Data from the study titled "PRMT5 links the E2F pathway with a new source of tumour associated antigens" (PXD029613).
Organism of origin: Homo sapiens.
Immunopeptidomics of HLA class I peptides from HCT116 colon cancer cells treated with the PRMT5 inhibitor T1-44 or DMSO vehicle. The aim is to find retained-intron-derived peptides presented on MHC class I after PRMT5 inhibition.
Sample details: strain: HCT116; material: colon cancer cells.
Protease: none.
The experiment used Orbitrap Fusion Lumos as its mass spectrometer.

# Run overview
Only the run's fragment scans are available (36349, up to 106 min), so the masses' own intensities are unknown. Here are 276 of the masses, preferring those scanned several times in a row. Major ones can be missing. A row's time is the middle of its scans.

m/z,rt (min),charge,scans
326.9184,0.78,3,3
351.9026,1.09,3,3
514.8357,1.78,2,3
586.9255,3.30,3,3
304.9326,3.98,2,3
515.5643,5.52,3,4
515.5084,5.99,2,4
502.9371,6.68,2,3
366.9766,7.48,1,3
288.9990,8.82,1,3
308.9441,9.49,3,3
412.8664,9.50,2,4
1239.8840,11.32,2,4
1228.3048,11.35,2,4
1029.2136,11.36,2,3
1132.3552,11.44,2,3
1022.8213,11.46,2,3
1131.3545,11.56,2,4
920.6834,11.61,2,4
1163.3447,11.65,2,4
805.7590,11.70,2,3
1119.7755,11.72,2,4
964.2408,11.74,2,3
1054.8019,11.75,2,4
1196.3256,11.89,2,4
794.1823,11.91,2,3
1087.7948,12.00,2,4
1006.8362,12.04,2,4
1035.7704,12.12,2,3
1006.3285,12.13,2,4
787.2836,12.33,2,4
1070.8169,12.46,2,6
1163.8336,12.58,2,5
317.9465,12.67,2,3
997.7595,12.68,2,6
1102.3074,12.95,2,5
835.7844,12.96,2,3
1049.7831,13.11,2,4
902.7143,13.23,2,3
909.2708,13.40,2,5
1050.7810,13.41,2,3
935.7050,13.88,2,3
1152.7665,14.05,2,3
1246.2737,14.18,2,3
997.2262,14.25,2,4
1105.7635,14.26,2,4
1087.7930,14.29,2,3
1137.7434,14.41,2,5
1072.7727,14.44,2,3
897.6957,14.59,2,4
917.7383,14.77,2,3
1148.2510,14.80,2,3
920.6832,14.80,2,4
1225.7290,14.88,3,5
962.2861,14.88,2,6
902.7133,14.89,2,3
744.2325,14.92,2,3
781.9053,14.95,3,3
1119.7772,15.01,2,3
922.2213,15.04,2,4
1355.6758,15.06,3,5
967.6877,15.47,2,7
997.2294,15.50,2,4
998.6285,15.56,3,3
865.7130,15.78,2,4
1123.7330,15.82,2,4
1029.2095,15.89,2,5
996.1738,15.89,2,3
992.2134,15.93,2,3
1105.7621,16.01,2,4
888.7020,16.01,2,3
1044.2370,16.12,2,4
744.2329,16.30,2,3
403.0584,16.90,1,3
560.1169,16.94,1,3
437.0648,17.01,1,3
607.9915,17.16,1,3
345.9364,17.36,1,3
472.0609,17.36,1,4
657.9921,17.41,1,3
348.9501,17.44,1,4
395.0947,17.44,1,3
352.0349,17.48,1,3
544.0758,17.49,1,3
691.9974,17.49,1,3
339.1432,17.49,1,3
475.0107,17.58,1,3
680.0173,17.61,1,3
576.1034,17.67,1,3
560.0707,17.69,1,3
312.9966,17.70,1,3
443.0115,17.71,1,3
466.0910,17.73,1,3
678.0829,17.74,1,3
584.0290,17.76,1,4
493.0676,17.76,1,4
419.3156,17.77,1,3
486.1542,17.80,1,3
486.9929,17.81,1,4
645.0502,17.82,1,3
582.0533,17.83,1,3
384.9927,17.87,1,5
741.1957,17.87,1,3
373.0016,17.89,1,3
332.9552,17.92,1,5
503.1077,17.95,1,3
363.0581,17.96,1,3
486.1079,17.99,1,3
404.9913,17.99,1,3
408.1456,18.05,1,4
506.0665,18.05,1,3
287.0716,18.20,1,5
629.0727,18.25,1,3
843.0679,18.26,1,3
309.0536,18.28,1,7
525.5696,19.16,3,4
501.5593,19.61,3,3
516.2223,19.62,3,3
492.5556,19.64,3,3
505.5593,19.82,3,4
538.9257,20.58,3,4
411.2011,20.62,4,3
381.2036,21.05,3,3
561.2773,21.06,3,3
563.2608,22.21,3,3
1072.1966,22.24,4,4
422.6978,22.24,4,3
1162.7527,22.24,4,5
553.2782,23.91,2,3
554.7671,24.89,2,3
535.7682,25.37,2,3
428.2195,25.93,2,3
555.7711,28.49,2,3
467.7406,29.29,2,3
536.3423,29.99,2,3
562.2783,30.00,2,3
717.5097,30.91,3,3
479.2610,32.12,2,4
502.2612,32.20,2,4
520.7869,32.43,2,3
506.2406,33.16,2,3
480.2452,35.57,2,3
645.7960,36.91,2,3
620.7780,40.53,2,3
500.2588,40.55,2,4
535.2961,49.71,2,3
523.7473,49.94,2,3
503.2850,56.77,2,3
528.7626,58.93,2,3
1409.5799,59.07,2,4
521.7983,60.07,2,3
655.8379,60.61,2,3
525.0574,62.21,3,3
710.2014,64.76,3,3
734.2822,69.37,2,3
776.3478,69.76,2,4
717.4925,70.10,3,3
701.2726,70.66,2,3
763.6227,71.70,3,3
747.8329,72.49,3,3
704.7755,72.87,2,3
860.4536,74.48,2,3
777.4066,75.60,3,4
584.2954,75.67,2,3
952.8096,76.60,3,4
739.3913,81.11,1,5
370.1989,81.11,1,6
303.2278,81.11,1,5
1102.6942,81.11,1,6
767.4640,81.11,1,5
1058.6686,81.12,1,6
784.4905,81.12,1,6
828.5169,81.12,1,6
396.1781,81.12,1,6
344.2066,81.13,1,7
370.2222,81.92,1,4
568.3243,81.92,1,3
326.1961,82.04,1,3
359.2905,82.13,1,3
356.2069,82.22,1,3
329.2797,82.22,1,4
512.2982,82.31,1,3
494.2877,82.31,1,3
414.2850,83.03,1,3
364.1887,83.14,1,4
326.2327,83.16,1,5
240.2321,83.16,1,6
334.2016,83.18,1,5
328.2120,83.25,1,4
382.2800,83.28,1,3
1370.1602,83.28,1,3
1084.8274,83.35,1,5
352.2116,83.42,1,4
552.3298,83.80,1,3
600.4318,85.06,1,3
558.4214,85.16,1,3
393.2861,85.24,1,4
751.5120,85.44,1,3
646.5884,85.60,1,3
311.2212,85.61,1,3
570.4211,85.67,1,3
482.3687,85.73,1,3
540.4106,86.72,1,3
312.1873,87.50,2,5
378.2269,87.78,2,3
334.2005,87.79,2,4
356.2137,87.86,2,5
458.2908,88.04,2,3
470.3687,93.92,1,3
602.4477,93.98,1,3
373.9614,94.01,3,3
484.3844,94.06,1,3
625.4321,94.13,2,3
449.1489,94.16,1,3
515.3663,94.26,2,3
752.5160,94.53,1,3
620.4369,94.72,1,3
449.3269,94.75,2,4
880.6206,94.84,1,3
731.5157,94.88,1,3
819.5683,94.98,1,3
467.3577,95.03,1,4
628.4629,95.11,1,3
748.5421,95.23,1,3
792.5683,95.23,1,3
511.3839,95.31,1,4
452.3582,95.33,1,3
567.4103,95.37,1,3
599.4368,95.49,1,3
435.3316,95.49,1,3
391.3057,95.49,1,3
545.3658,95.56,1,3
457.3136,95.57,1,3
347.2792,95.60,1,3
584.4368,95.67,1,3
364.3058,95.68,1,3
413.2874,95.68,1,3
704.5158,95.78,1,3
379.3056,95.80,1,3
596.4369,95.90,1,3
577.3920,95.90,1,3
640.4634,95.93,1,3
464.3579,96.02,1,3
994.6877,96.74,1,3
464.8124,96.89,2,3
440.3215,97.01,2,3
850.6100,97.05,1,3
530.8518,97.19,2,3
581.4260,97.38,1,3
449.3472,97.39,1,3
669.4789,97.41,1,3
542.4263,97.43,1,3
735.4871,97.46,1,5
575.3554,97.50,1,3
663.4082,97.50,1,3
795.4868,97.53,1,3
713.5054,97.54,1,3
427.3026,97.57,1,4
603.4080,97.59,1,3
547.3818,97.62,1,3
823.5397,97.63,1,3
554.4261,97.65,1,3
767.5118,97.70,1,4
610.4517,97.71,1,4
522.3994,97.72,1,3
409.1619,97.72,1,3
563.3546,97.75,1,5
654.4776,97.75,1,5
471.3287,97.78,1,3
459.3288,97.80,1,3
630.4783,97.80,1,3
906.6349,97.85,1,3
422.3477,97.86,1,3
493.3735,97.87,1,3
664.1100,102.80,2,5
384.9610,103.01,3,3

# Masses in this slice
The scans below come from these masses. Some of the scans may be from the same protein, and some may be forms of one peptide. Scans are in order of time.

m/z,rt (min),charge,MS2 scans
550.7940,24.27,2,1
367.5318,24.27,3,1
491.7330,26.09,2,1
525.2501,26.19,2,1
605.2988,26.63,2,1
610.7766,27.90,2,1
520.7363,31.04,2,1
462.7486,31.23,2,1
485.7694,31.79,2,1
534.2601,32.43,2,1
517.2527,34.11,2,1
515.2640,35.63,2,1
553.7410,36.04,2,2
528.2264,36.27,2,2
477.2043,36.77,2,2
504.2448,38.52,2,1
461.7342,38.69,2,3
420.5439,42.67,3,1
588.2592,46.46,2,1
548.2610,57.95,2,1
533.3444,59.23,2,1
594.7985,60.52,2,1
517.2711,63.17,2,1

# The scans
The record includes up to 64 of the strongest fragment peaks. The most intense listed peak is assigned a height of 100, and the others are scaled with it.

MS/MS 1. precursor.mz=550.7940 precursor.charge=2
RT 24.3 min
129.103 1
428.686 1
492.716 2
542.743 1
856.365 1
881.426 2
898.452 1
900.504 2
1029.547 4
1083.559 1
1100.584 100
What each peak is:
900.504 y7
1029.547 y8 +E
898.452 b7
881.426 b7-NH3
1100.584 prec
Leading candidate: AEQQRRELA
Confidence: fairly confident
From: E3 ubiquitin-protein ligase HUWE1 (HUWE1, Q7Z6Z7)

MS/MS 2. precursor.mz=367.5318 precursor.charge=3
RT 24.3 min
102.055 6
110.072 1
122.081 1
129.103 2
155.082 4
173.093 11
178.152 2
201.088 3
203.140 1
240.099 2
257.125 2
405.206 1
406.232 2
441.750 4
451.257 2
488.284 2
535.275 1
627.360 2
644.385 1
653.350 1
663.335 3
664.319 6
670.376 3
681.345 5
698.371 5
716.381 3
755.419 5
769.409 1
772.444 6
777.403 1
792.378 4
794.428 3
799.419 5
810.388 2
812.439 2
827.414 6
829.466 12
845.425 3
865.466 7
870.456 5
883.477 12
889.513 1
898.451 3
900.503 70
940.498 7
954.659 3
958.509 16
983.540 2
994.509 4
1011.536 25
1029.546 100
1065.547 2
Same neutral mass as scan 1, at another charge and at about the same time. The peaks in common include scan 1's b7, y7 and y8.
What each peak is:
203.140 y2 +LA
488.284 y4 +RE
644.385 y5 +R
772.444 y6 +Q
900.503 y7 +Q
1029.546 y8 +E
201.088 b2 +AE
769.409 b6
898.451 b7 +E
1011.536 b8 +L
627.360 y5-NH3
755.419 y6-NH3
883.477 y7-NH3
441.750 y7-H2O(2+)
994.509 b8-NH3
173.093 a2
870.456 a7
983.540 a8
257.125 int QQ
102.055 imm(E)
Leading candidate: AEQQRRELA
Confidence: confident
From: E3 ubiquitin-protein ligase HUWE1 (HUWE1, Q7Z6Z7)

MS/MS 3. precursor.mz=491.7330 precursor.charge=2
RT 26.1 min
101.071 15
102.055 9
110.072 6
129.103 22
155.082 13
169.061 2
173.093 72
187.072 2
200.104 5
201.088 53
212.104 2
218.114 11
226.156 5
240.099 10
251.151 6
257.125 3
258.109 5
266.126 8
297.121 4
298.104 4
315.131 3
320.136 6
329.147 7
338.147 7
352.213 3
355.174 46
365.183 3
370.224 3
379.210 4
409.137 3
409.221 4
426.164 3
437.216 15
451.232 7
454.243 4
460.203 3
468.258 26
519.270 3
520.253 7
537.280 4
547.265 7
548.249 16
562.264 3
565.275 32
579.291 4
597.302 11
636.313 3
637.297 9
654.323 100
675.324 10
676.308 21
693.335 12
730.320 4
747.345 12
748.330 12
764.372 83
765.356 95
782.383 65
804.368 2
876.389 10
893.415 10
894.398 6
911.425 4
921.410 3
What each peak is:
355.174 y3 +QHA
468.258 y4 +L
597.302 y5 +E
654.323 y6 +G
782.383 y7 +Q
201.088 b2 +EA
329.147 b3 +Q
893.415 b8
338.147 y3-NH3
451.232 y4-NH3
579.291 y5-H2O
636.313 y6-H2O
637.297 y6-NH3
764.372 y7-H2O
765.356 y7-NH3
876.389 b8-NH3
102.055 a1
173.093 a2
169.061 int GE-H2O
187.072 int GE
200.104 int AQ
257.125 int AQG
266.126 int QH
297.121 int QGE-H2O
315.131 int QGE
379.210 int LQH
101.071 imm(Q)
110.072 imm(H)
Leading candidate: EAQGELQHA
Confidence: tentative
Lower-ranked matches: EAQGELHQA - doubtful; AEQGELQHA - doubtful
The order of two neighbouring residues is in doubt.
From: Mitotic checkpoint serine/threonine-protein kinase BUB1 (BUB1, O43683), if the peptide is right

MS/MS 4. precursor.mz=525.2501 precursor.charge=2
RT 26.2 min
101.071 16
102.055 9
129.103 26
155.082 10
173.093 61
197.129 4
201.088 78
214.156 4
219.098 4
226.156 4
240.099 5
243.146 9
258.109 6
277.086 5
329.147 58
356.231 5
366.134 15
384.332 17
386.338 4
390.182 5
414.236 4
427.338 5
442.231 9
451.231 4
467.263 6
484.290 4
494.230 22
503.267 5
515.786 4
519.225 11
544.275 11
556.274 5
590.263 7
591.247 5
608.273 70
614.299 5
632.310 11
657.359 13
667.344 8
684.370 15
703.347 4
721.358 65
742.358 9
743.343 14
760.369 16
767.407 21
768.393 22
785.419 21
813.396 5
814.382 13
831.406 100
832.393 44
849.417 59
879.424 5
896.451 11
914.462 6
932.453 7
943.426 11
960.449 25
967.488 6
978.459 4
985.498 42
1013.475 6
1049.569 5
What each peak is:
219.098 y2 +EA
366.134 y3 +M(ox)
494.230 y4 +K
608.273 y5 +N
721.358 y6 +I
849.417 y7 +Q
978.459 y8 +E
201.088 b2 +AE
329.147 b3 +Q
442.231 b4 +I
556.274 b5 +N
684.370 b6 +K
831.406 b7 +M(ox)
960.449 b8 +E
544.275 y5-CH4SO
590.263 y5-H2O
591.247 y5-NH3
657.359 y6-CH4SO
703.347 y6-H2O
785.419 y7-CH4SO
832.393 y7-NH3
914.462 y8-CH4SO
667.344 b6-NH3
767.407 b7-CH4SO
813.396 b7-H2O
814.382 b7-NH3
896.451 b8-CH4SO
943.426 b8-NH3
173.093 a2
414.236 a4
932.453 a8
240.099 int EQ-H2O
243.146 int NK
258.109 int EQ
277.086 int M(ox)E
356.231 int INK
390.182 int NKM(ox)
484.290 int QINK
503.267 int INKM(ox)
519.225 int NKM(ox)E
101.071 imm(Q)
102.055 imm(E)
Leading candidate: AEQINKM(ox)EA
Confidence: confident
From: Pinin (PNN, Q9H307)

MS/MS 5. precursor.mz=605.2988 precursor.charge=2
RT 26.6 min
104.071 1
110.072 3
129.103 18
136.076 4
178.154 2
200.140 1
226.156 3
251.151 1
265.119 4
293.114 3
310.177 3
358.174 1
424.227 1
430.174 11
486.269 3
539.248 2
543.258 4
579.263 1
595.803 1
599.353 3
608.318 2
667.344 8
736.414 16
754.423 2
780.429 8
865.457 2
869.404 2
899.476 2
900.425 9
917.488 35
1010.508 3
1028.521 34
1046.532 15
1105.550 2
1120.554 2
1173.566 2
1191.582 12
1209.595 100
What each peak is:
310.177 y2 +KY
539.248 y4 +ND
667.344 y5 +K
780.429 y6 +I
917.488 y7 +H
1046.532 y8 +E
293.114 b2 +YE
430.174 b3 +H
543.258 b4 +I
900.425 b7 +KND
1028.521 b8 +K
899.476 y7-H2O
1010.508 b8-H2O
265.119 a2
1209.595 prec
251.151 int HI
358.174 int KND
486.269 int KNDK
110.072 imm(H)
136.076 imm(Y)
Leading candidate: YEHIKNDKY
Confidence: confident
From: E3 ubiquitin-protein ligase MARCHF6 (MARCHF6, O60337)

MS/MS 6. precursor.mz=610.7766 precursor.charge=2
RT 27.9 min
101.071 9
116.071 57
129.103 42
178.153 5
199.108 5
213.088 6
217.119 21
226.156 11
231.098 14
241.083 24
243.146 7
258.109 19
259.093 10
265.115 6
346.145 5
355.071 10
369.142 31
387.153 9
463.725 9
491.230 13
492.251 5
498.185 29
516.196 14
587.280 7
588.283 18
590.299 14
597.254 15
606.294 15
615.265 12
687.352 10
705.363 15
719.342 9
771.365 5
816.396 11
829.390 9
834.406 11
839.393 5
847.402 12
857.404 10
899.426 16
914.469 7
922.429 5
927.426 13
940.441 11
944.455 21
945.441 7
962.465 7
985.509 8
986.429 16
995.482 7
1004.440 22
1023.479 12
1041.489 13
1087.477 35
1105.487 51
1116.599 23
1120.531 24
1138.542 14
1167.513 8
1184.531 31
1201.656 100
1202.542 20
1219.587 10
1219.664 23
What each peak is:
116.071 y1 +P
217.119 y2 +T
492.251 y4 +KM(ox)
606.294 y5 +N
705.363 y6 +V
834.406 y7 +E
962.465 y8 +Q
259.093 b2 +EE
387.153 b3 +Q
516.196 b4 +E
615.265 b5 +V
857.404 b7 +NK
1004.440 b8 +M(ox)
1105.487 b9 +T
199.108 y2-H2O
346.145 y3-H2O
588.283 y5-H2O
687.352 y6-H2O
816.396 y7-H2O
944.455 y8-H2O
945.441 y8-NH3
241.083 b2-H2O
369.142 b3-H2O
498.185 b4-H2O
597.254 b5-H2O
839.393 b7-H2O
940.441 b8-CH4SO
986.429 b8-H2O
1041.489 b9-CH4SO
1087.477 b9-H2O
231.098 a2
243.146 int NK
258.109 int EQ
491.230 int NKM(ox)T
101.071 imm(Q)
Leading candidate: EEQEVNKM(ox)TP
Confidence: confident
From: Bargin (BARGIN, Q6ZT62) (or a close relative)

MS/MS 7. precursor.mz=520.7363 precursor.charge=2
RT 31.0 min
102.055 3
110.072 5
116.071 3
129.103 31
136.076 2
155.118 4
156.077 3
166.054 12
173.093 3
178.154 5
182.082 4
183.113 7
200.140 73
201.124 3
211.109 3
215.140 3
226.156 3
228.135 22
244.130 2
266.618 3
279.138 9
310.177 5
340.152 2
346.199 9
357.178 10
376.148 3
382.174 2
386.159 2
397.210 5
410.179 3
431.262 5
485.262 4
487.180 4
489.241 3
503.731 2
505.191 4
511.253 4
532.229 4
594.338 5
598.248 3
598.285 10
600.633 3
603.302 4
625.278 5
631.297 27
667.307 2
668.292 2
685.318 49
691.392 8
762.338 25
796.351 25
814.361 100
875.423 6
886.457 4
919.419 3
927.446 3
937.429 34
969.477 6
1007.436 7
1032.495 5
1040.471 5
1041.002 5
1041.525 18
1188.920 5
What each peak is:
166.054 y1 +M(ox)
279.138 y2 +L
410.179 y3 +M
532.229 b4
266.618 b4(2+)
631.297 b5 +V
762.338 b6 +M
875.423 b7 +L
215.140 y2-CH4SO
386.159 b3-H2O
603.302 a5
1040.471 prec
102.055 imm(E)
110.072 imm(H)
Leading candidate: HEHQVMLM(ox)
Confidence: fairly confident
From: Non-POU domain-containing octamer-binding protein (NONO, Q15233)

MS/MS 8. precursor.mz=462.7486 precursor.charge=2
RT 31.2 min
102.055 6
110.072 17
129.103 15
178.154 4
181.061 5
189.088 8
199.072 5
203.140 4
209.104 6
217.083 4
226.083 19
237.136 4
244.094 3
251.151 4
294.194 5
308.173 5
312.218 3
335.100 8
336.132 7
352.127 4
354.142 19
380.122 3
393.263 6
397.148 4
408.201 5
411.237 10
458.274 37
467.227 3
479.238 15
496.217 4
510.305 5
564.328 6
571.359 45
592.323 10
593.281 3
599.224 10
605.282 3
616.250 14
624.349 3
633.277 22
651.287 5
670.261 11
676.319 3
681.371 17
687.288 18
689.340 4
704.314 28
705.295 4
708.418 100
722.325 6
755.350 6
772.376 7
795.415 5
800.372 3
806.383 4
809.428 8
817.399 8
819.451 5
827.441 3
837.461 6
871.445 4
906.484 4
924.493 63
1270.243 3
What each peak is:
458.274 y4
571.359 y5 +L
708.418 y6 +H
837.461 y7 +E
217.083 b2 +SE
354.142 b3 +H
467.227 b4 +L
809.428 b7 +SVR
819.451 y7-H2O
199.072 b2-H2O
336.132 b3-H2O
189.088 a2
924.493 prec
102.055 imm(E)
110.072 imm(H)
Leading candidate: SEHLSVRP
Confidence: confident
From: Small ribosomal subunit protein mS23 (MRPS23, Q9Y3D9)

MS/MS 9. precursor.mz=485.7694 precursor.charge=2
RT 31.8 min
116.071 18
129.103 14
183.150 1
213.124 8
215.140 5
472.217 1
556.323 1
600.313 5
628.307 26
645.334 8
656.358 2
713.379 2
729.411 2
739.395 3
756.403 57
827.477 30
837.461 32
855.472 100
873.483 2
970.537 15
What each peak is:
116.071 y1 +P
215.140 y2 +V
472.217 b4
628.307 b6 +GV
756.403 b7 +K
855.472 b8 +V
837.461 b8-H2O
600.313 a6
827.477 a8
970.537 prec
Leading candidate: AERDGVKVP
Confidence: confident
From: Ubiquitin-conjugating enzyme E2 R1 (CDC34, P49427)

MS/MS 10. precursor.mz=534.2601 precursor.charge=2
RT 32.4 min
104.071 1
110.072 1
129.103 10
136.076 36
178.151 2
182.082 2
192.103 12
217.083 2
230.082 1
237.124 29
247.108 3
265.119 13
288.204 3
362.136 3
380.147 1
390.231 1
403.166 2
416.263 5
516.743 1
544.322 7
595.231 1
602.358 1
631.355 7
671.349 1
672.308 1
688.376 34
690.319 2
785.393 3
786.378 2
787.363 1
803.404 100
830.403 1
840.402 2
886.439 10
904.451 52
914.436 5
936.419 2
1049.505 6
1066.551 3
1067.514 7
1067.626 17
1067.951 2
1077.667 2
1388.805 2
What each peak is:
288.204 y2 +RL
416.263 y3 +Q
544.322 y4 +Q
631.355 y5 +S
688.376 y6 +G
803.404 y7 +D
904.451 y8 +T
265.119 b2 +YT
380.147 b3 +D
936.419 b8
671.349 y6-NH3
785.393 y7-H2O
786.378 y7-NH3
886.439 y8-H2O
247.108 b2-H2O
362.136 b3-H2O
237.124 a2
1067.514 prec
217.083 int TD
136.076 imm(Y)
Leading candidate: YTDGSQQRL
Confidence: confident
From: Microtubule-associated tumor suppressor 1 (MTUS1, Q9ULD2)

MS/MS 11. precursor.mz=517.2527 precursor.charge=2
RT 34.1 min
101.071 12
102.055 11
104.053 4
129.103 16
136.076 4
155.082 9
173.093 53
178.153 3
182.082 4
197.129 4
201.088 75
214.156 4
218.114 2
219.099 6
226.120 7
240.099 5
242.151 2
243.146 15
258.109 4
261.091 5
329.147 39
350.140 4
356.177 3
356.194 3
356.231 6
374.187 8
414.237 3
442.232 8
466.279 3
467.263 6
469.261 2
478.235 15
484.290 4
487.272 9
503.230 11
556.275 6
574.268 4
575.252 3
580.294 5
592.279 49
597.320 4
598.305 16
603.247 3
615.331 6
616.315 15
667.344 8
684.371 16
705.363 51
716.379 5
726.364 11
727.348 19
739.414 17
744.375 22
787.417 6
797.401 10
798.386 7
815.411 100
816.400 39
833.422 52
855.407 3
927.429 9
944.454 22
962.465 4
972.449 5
Against scan 4, the neutral mass is about 15.99 Da lighter. Recurring here: scan 4's b2, b3, b4, b5, b6 and y2. Shifted by that mass: scan 4's b7 to 815.411, b8 to 944.454, y3 to 350.140, y4 to 478.235, y5 to 592.279.
What each peak is:
219.099 y2 +EA
350.140 y3 +M
478.235 y4 +K
592.279 y5 +N
705.363 y6 +I
833.422 y7 +Q
962.465 y8 +E
201.088 b2 +AE
329.147 b3 +Q
442.232 b4 +I
556.275 b5 +N
684.371 b6 +K
815.411 b7 +M
944.454 b8 +E
574.268 y5-H2O
575.252 y5-NH3
816.400 y7-NH3
667.344 b6-NH3
797.401 b7-H2O
798.386 b7-NH3
927.429 b8-NH3
173.093 a2
414.237 a4
787.417 a7
214.156 int QI-CO
240.099 int EQ-H2O
242.151 int QI
243.146 int NK
258.109 int EQ
261.091 int ME
356.194 int QIN
356.231 int INK
374.187 int NKM
484.290 int QINK
487.272 int INKM
503.230 int NKME
101.071 imm(Q)
102.055 imm(E)
104.053 imm(M)
Leading candidate: AEQINKMEA
Confidence: confident
From: Pinin (PNN, Q9H307)

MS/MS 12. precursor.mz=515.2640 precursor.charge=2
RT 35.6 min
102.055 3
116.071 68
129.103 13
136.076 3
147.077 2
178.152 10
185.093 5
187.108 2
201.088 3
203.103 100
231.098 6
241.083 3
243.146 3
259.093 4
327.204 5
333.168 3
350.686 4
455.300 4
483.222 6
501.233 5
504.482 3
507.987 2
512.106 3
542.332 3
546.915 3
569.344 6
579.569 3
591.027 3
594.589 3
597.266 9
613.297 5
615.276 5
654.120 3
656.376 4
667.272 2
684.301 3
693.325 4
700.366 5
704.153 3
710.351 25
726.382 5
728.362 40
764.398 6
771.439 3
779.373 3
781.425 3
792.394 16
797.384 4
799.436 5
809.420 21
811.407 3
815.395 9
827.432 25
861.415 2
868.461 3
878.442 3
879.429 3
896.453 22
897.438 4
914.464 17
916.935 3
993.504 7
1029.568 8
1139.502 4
What each peak is:
116.071 y1 +P
203.103 y2 +S
771.439 y7
259.093 b2 +EE
501.233 b4 +NK
615.276 b5 +N
728.362 b6 +L
827.432 b7 +V
914.464 b8 +S
185.093 y2-H2O
241.083 b2-H2O
483.222 b4-H2O
597.266 b5-H2O
710.351 b6-H2O
809.420 b7-H2O
896.453 b8-H2O
897.438 b8-NH3
102.055 a1
231.098 a2
700.366 a6
799.436 a7
187.108 int VS
243.146 int NK
327.204 int NLV
455.300 int KNLV
Leading candidate: EENKNLVSP
Confidence: confident
From: Nuclear receptor coactivator 6 (NCOA6, Q14686)

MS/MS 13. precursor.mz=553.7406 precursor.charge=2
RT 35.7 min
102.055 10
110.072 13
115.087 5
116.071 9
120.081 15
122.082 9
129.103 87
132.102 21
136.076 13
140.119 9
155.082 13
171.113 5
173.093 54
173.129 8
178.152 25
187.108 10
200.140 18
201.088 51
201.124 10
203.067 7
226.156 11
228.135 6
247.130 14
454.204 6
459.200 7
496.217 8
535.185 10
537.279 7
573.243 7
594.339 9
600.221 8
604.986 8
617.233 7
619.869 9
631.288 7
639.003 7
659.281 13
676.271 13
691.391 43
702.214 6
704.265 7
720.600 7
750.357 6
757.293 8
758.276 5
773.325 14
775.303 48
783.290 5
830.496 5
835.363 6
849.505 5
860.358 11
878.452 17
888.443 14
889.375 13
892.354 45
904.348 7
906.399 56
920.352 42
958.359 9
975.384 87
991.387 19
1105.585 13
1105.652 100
What each peak is:
132.102 y1 +L
247.130 y2 +D
835.363 y7
906.399 y8 +A
201.088 b2 +AE
496.217 b5 +ASH
659.281 b6 +Y
773.325 b7 +N
860.358 b8 +S
975.384 b9 +D
889.375 y8-NH3
958.359 b9-NH3
173.093 a2
631.288 a6
459.200 int ASHY
102.055 imm(E)
110.072 imm(H)
136.076 imm(Y)
Leading candidate: AEASHYNSDL
Confidence: confident
From: Rho-related BTB domain-containing protein 3 (RHOBTB3, O94955)

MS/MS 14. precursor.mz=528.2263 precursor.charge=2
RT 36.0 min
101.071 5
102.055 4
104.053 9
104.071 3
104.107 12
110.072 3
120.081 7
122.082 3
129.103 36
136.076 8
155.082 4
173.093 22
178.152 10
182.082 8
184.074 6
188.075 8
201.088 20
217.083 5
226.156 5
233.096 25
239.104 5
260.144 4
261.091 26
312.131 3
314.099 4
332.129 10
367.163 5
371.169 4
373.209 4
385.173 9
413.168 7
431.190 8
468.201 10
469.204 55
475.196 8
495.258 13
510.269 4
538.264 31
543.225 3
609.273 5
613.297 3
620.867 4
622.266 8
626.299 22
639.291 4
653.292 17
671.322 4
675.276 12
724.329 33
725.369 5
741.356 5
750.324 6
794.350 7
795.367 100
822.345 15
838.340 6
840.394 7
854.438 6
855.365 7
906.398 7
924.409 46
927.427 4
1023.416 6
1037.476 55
What each peak is:
538.264 y4
653.292 y5 +D
724.329 y6 +A
795.367 y7 +A
924.409 y8 +E
261.091 b2 +ME
332.129 b3 +A
201.088 y2-H2O
906.398 y8-H2O
475.196 b8-NH3(2+)
233.096 a2
102.055 imm(E)
104.053 imm(M)
136.076 imm(Y)
Leading candidate: MEAADYREA
Confidence: confident
From: Src substrate cortactin (CTTN, Q14247)

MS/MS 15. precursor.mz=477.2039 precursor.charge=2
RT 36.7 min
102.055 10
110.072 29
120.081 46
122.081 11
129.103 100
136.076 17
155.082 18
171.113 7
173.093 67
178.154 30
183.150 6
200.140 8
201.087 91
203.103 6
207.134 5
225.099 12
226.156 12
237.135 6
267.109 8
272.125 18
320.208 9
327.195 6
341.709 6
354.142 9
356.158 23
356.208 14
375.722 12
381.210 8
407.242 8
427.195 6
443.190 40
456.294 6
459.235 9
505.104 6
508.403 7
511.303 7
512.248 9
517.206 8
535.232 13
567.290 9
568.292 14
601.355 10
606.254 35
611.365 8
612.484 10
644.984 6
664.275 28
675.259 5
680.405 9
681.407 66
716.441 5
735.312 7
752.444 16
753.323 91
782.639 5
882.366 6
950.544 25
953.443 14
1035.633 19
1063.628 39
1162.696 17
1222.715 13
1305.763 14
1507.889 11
What each peak is:
356.158 y3 +HEA
443.190 y4 +S
606.254 y5 +Y
753.323 y6 +F
882.366 y7 +E
201.087 b2 +AE
735.312 b6
173.093 a2
354.142 int SHE
517.206 int YSHE
535.232 int FYSH
102.055 imm(E)
110.072 imm(H)
120.081 imm(F)
136.076 imm(Y)
Leading candidate: AEFYSHEA
Confidence: confident
From: Arachidonate 12-lipoxygenase, 12R-type (ALOX12B, O75342)
Apparently also in the isolation window: AEAPQLRPA, charge 2, m/z 476.76; its peaks: b3 272.125, y4 456.294, y6 681.407, y7 752.444

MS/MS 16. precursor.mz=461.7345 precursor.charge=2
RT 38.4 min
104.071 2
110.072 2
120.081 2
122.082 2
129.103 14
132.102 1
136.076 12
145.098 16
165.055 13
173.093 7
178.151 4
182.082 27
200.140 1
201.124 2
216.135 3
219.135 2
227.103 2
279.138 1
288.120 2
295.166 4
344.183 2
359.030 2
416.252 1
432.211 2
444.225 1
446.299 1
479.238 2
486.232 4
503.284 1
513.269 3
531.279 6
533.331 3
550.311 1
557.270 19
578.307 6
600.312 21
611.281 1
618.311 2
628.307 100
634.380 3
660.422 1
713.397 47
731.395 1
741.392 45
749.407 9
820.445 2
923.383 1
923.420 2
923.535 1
What each peak is:
182.082 y1 +Y
295.166 y2 +I
486.232 b4
557.270 b5 +A
279.138 b5(2+)
628.307 b6 +A
741.392 b7 +I
611.281 b6-NH3
600.312 a6
713.397 a7
136.076 imm(Y)
Leading candidate: REAEAAIY
Confidence: fairly confident
From: Pyruvate kinase PKM (PKM, P14618)

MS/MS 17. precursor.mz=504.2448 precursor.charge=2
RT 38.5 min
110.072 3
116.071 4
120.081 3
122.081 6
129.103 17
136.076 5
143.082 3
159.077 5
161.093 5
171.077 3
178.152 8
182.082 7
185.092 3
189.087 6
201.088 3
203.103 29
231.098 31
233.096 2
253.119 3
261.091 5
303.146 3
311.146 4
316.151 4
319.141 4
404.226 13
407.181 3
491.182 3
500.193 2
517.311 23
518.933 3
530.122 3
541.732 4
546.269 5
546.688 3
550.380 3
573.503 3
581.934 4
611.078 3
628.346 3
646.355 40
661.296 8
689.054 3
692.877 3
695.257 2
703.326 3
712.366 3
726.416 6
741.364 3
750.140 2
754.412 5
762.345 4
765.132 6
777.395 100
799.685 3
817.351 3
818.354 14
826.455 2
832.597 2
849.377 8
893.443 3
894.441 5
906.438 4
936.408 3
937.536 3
What each peak is:
161.093 y2 +AA
404.226 y4 +SR
517.311 y5 +I
646.355 y6 +E
777.395 y7 +M
906.438 y8 +E
231.098 b2 +TE
491.182 b4 +ME
143.082 y2-H2O
628.346 y6-H2O
203.103 a2
233.096 int EM-CO
261.091 int EM
Leading candidate: TEMEISRAA
Confidence: confident
From: Huntingtin-interacting protein K (HYPK, Q9NX55)

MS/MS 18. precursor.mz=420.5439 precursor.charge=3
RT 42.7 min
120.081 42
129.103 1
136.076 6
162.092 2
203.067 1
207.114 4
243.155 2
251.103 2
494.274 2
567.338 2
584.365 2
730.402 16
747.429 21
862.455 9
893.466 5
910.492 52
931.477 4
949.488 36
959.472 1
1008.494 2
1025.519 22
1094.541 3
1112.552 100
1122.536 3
What each peak is:
494.274 y4
747.429 y6 +PR
910.492 y7 +Y
1025.519 y8 +D
1112.552 y9 +S
730.402 y6-NH3
893.466 y7-NH3
1008.494 y8-NH3
1094.541 y9-H2O
207.114 a2
203.067 int SD
120.081 imm(F)
136.076 imm(Y)
Leading candidate: FSDYPRGVRY
Confidence: confident
From: F-box only protein 6 (FBXO6, Q9NRD1)

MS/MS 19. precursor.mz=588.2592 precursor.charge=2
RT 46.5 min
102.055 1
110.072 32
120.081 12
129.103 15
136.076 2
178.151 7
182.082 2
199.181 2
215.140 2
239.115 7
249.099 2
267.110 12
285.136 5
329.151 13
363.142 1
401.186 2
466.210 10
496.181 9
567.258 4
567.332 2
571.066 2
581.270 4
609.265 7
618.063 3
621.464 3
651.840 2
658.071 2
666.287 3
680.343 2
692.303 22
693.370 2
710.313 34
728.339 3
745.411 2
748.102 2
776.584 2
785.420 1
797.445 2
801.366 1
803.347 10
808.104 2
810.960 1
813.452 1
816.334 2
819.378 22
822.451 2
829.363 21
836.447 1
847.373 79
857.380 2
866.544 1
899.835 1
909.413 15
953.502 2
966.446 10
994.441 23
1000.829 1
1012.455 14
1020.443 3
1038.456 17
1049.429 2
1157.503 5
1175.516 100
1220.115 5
What each peak is:
182.082 y1 +Y
329.151 y2 +F
466.210 y3 +H
567.258 y4 +T
680.343 y5 +I
909.413 y7 +ND
1038.456 y8 +E
267.110 b2 +HE
496.181 b4 +ND
609.265 b5 +I
710.313 b6 +T
847.373 b7 +H
994.441 b8 +F
1020.443 y8-H2O
249.099 b2-H2O
363.142 b3-H2O
692.303 b6-H2O
829.363 b7-H2O
239.115 a2
581.270 a5
819.378 a7
966.446 a8
1175.516 prec
215.140 int IT
285.136 int HF
102.055 imm(E)
110.072 imm(H)
120.081 imm(F)
136.076 imm(Y)
Leading candidate: HENDITHFY
Confidence: confident
From: Histone-lysine N-methyltransferase NSD2 (NSD2, O96028)

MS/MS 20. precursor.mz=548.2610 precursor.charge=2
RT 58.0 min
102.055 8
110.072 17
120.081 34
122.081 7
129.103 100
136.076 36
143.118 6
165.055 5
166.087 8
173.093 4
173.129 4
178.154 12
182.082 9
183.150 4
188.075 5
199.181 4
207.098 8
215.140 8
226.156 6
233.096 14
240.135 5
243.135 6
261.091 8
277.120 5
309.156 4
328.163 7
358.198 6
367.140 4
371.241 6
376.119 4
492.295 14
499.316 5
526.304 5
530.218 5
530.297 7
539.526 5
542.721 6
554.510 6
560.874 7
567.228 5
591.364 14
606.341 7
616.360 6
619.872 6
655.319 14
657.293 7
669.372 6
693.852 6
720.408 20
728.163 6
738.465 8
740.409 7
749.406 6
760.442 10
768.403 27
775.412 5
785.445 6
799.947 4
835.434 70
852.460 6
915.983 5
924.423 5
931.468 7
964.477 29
What each peak is:
492.295 y4
591.364 y5 +V
720.408 y6 +E
835.434 y7 +D
964.477 y8 +E
261.091 b2 +ME
376.119 b3 +D
233.096 a2
102.055 imm(E)
120.081 imm(F)
Leading candidate: MEDEVVRFA
Confidence: confident
From: Transcription elongation factor A protein 1 (TCEA1, P23193)

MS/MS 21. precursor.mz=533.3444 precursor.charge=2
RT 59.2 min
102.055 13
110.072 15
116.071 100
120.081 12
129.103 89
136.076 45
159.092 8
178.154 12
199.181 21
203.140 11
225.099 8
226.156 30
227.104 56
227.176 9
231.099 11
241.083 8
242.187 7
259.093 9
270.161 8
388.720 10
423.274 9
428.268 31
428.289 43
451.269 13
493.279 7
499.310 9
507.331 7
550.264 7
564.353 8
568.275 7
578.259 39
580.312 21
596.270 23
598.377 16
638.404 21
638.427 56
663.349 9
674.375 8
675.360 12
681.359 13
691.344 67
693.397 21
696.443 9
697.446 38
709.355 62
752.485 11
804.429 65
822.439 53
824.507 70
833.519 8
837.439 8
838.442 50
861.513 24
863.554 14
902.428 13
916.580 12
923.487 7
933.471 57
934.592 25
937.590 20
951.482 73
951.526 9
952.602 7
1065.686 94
What each peak is:
203.140 y2 +AL
428.289 y4 +PK
638.427 y6 +PL
824.507 y7 +W
937.590 y8 +L
242.187 b2 +KL
428.268 b3 +W
638.404 b5 +PL
863.554 b7 +PK
934.592 b8 +A
423.274 b7-H2O(2+)
916.580 b8-H2O
1065.686 prec
159.092 imm(W)
Leading candidate: KLWPLPKAL
Confidence: confident
From: Transducin beta-like protein 3 (TBL3, Q12788)

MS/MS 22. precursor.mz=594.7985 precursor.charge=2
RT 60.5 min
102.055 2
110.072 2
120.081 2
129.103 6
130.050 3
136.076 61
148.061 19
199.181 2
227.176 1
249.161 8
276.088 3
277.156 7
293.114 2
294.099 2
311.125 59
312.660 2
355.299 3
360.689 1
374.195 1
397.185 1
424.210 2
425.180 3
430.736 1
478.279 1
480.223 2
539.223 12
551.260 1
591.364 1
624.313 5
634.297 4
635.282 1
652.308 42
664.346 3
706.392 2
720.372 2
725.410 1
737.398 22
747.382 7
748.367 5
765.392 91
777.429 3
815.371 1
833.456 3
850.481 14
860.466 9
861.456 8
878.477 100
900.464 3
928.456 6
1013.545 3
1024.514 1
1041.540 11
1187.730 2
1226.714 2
What each peak is:
148.061 y1 +E
311.125 y2 +Y
424.210 y3 +L
425.180 b4
539.223 b5 +N
652.308 b6 +L
765.392 b7 +L
878.477 b8 +L
1041.540 b9 +Y
130.050 y1-H2O
293.114 y2-H2O
634.297 b6-H2O
635.282 b6-NH3
747.382 b7-H2O
748.367 b7-NH3
374.195 b7-H2O(2+)
860.466 b8-H2O
861.456 b8-NH3
430.736 b8-H2O(2+)
1024.514 b9-NH3
397.185 a4
624.313 a6
737.398 a7
850.481 a8
1013.545 a9
199.181 int LL-CO
227.176 int LL
249.161 int LY-CO
277.156 int LY
478.279 int HNLL
480.223 int DHNL
102.055 imm(E)
110.072 imm(H)
136.076 imm(Y)
Leading candidate: TADHNLLLYE
Confidence: confident
From: Transducin beta-like protein 3 (TBL3, Q12788)

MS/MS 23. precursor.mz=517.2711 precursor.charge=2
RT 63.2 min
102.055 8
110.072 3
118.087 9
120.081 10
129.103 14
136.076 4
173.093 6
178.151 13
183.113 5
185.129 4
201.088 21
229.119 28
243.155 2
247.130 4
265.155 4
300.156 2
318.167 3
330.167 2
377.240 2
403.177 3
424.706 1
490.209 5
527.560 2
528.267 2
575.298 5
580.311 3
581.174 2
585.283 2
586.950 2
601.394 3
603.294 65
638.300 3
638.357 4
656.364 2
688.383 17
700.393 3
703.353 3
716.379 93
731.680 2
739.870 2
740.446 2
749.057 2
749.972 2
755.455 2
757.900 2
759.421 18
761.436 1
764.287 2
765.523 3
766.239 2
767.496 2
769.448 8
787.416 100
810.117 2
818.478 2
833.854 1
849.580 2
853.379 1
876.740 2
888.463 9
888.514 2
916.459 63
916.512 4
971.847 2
What each peak is:
118.087 y1 +V
247.130 y2 +E
318.167 y3 +A
603.294 b5
716.379 b6 +L
787.416 b7 +A
916.459 b8 +E
229.119 y2-H2O
300.156 y3-H2O
585.283 b5-H2O
102.055 a1
575.298 a5
688.383 a6
759.421 a7
888.463 a8
173.093 int AE-CO
185.129 int LA
201.088 int AE
Leading candidate: ELTRCLAEV
Confidence: fairly confident
From: Coiled-coil domain-containing glutamate-rich protein 2 (CCER2, I3L3R5)

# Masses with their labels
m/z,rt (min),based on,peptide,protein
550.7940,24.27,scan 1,AEQQRRELA,HUWE1
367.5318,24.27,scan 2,AEQQRRELA,HUWE1
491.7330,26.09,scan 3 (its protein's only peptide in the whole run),EAQGELQHA (uncertain),"BUB1, if the peptide is right (rests on one peptide)"
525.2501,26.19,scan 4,AEQINKM(ox)EA,PNN
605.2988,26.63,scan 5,YEHIKNDKY,MARCHF6
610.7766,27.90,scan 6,EEQEVNKM(ox)TP,BARGIN (or a close relative)
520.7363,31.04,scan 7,HEHQVMLM(ox),NONO
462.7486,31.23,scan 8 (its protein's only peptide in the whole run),SEHLSVRP,MRPS23 (rests on one peptide)
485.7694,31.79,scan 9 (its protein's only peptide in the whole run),AERDGVKVP,CDC34 (rests on one peptide)
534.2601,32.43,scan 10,YTDGSQQRL,MTUS1
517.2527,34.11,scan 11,AEQINKMEA,PNN
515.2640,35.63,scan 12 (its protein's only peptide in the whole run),EENKNLVSP,NCOA6 (rests on one peptide)
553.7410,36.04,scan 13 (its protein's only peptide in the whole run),AEASHYNSDL,RHOBTB3 (rests on one peptide)
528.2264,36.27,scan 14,MEAADYREA,CTTN
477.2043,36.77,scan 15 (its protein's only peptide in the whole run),AEFYSHEA,ALOX12B (rests on one peptide)
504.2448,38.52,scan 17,TEMEISRAA,HYPK
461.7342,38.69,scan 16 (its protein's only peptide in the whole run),REAEAAIY,PKM (rests on one peptide)
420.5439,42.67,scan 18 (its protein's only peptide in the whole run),FSDYPRGVRY,FBXO6 (rests on one peptide)
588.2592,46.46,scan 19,HENDITHFY,NSD2
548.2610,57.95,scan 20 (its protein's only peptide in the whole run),MEDEVVRFA,TCEA1 (rests on one peptide)
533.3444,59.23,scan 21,KLWPLPKAL,TBL3
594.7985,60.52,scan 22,TADHNLLLYE,TBL3
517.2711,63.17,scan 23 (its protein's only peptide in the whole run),ELTRCLAEV,CCER2 (rests on one peptide)

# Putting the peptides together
- Scans 21 and 22: 2 peptides of Transducin beta-like protein 3 (TBL3, Q12788). These scans cover residues 311-320 and 447-455 of its 808 residues.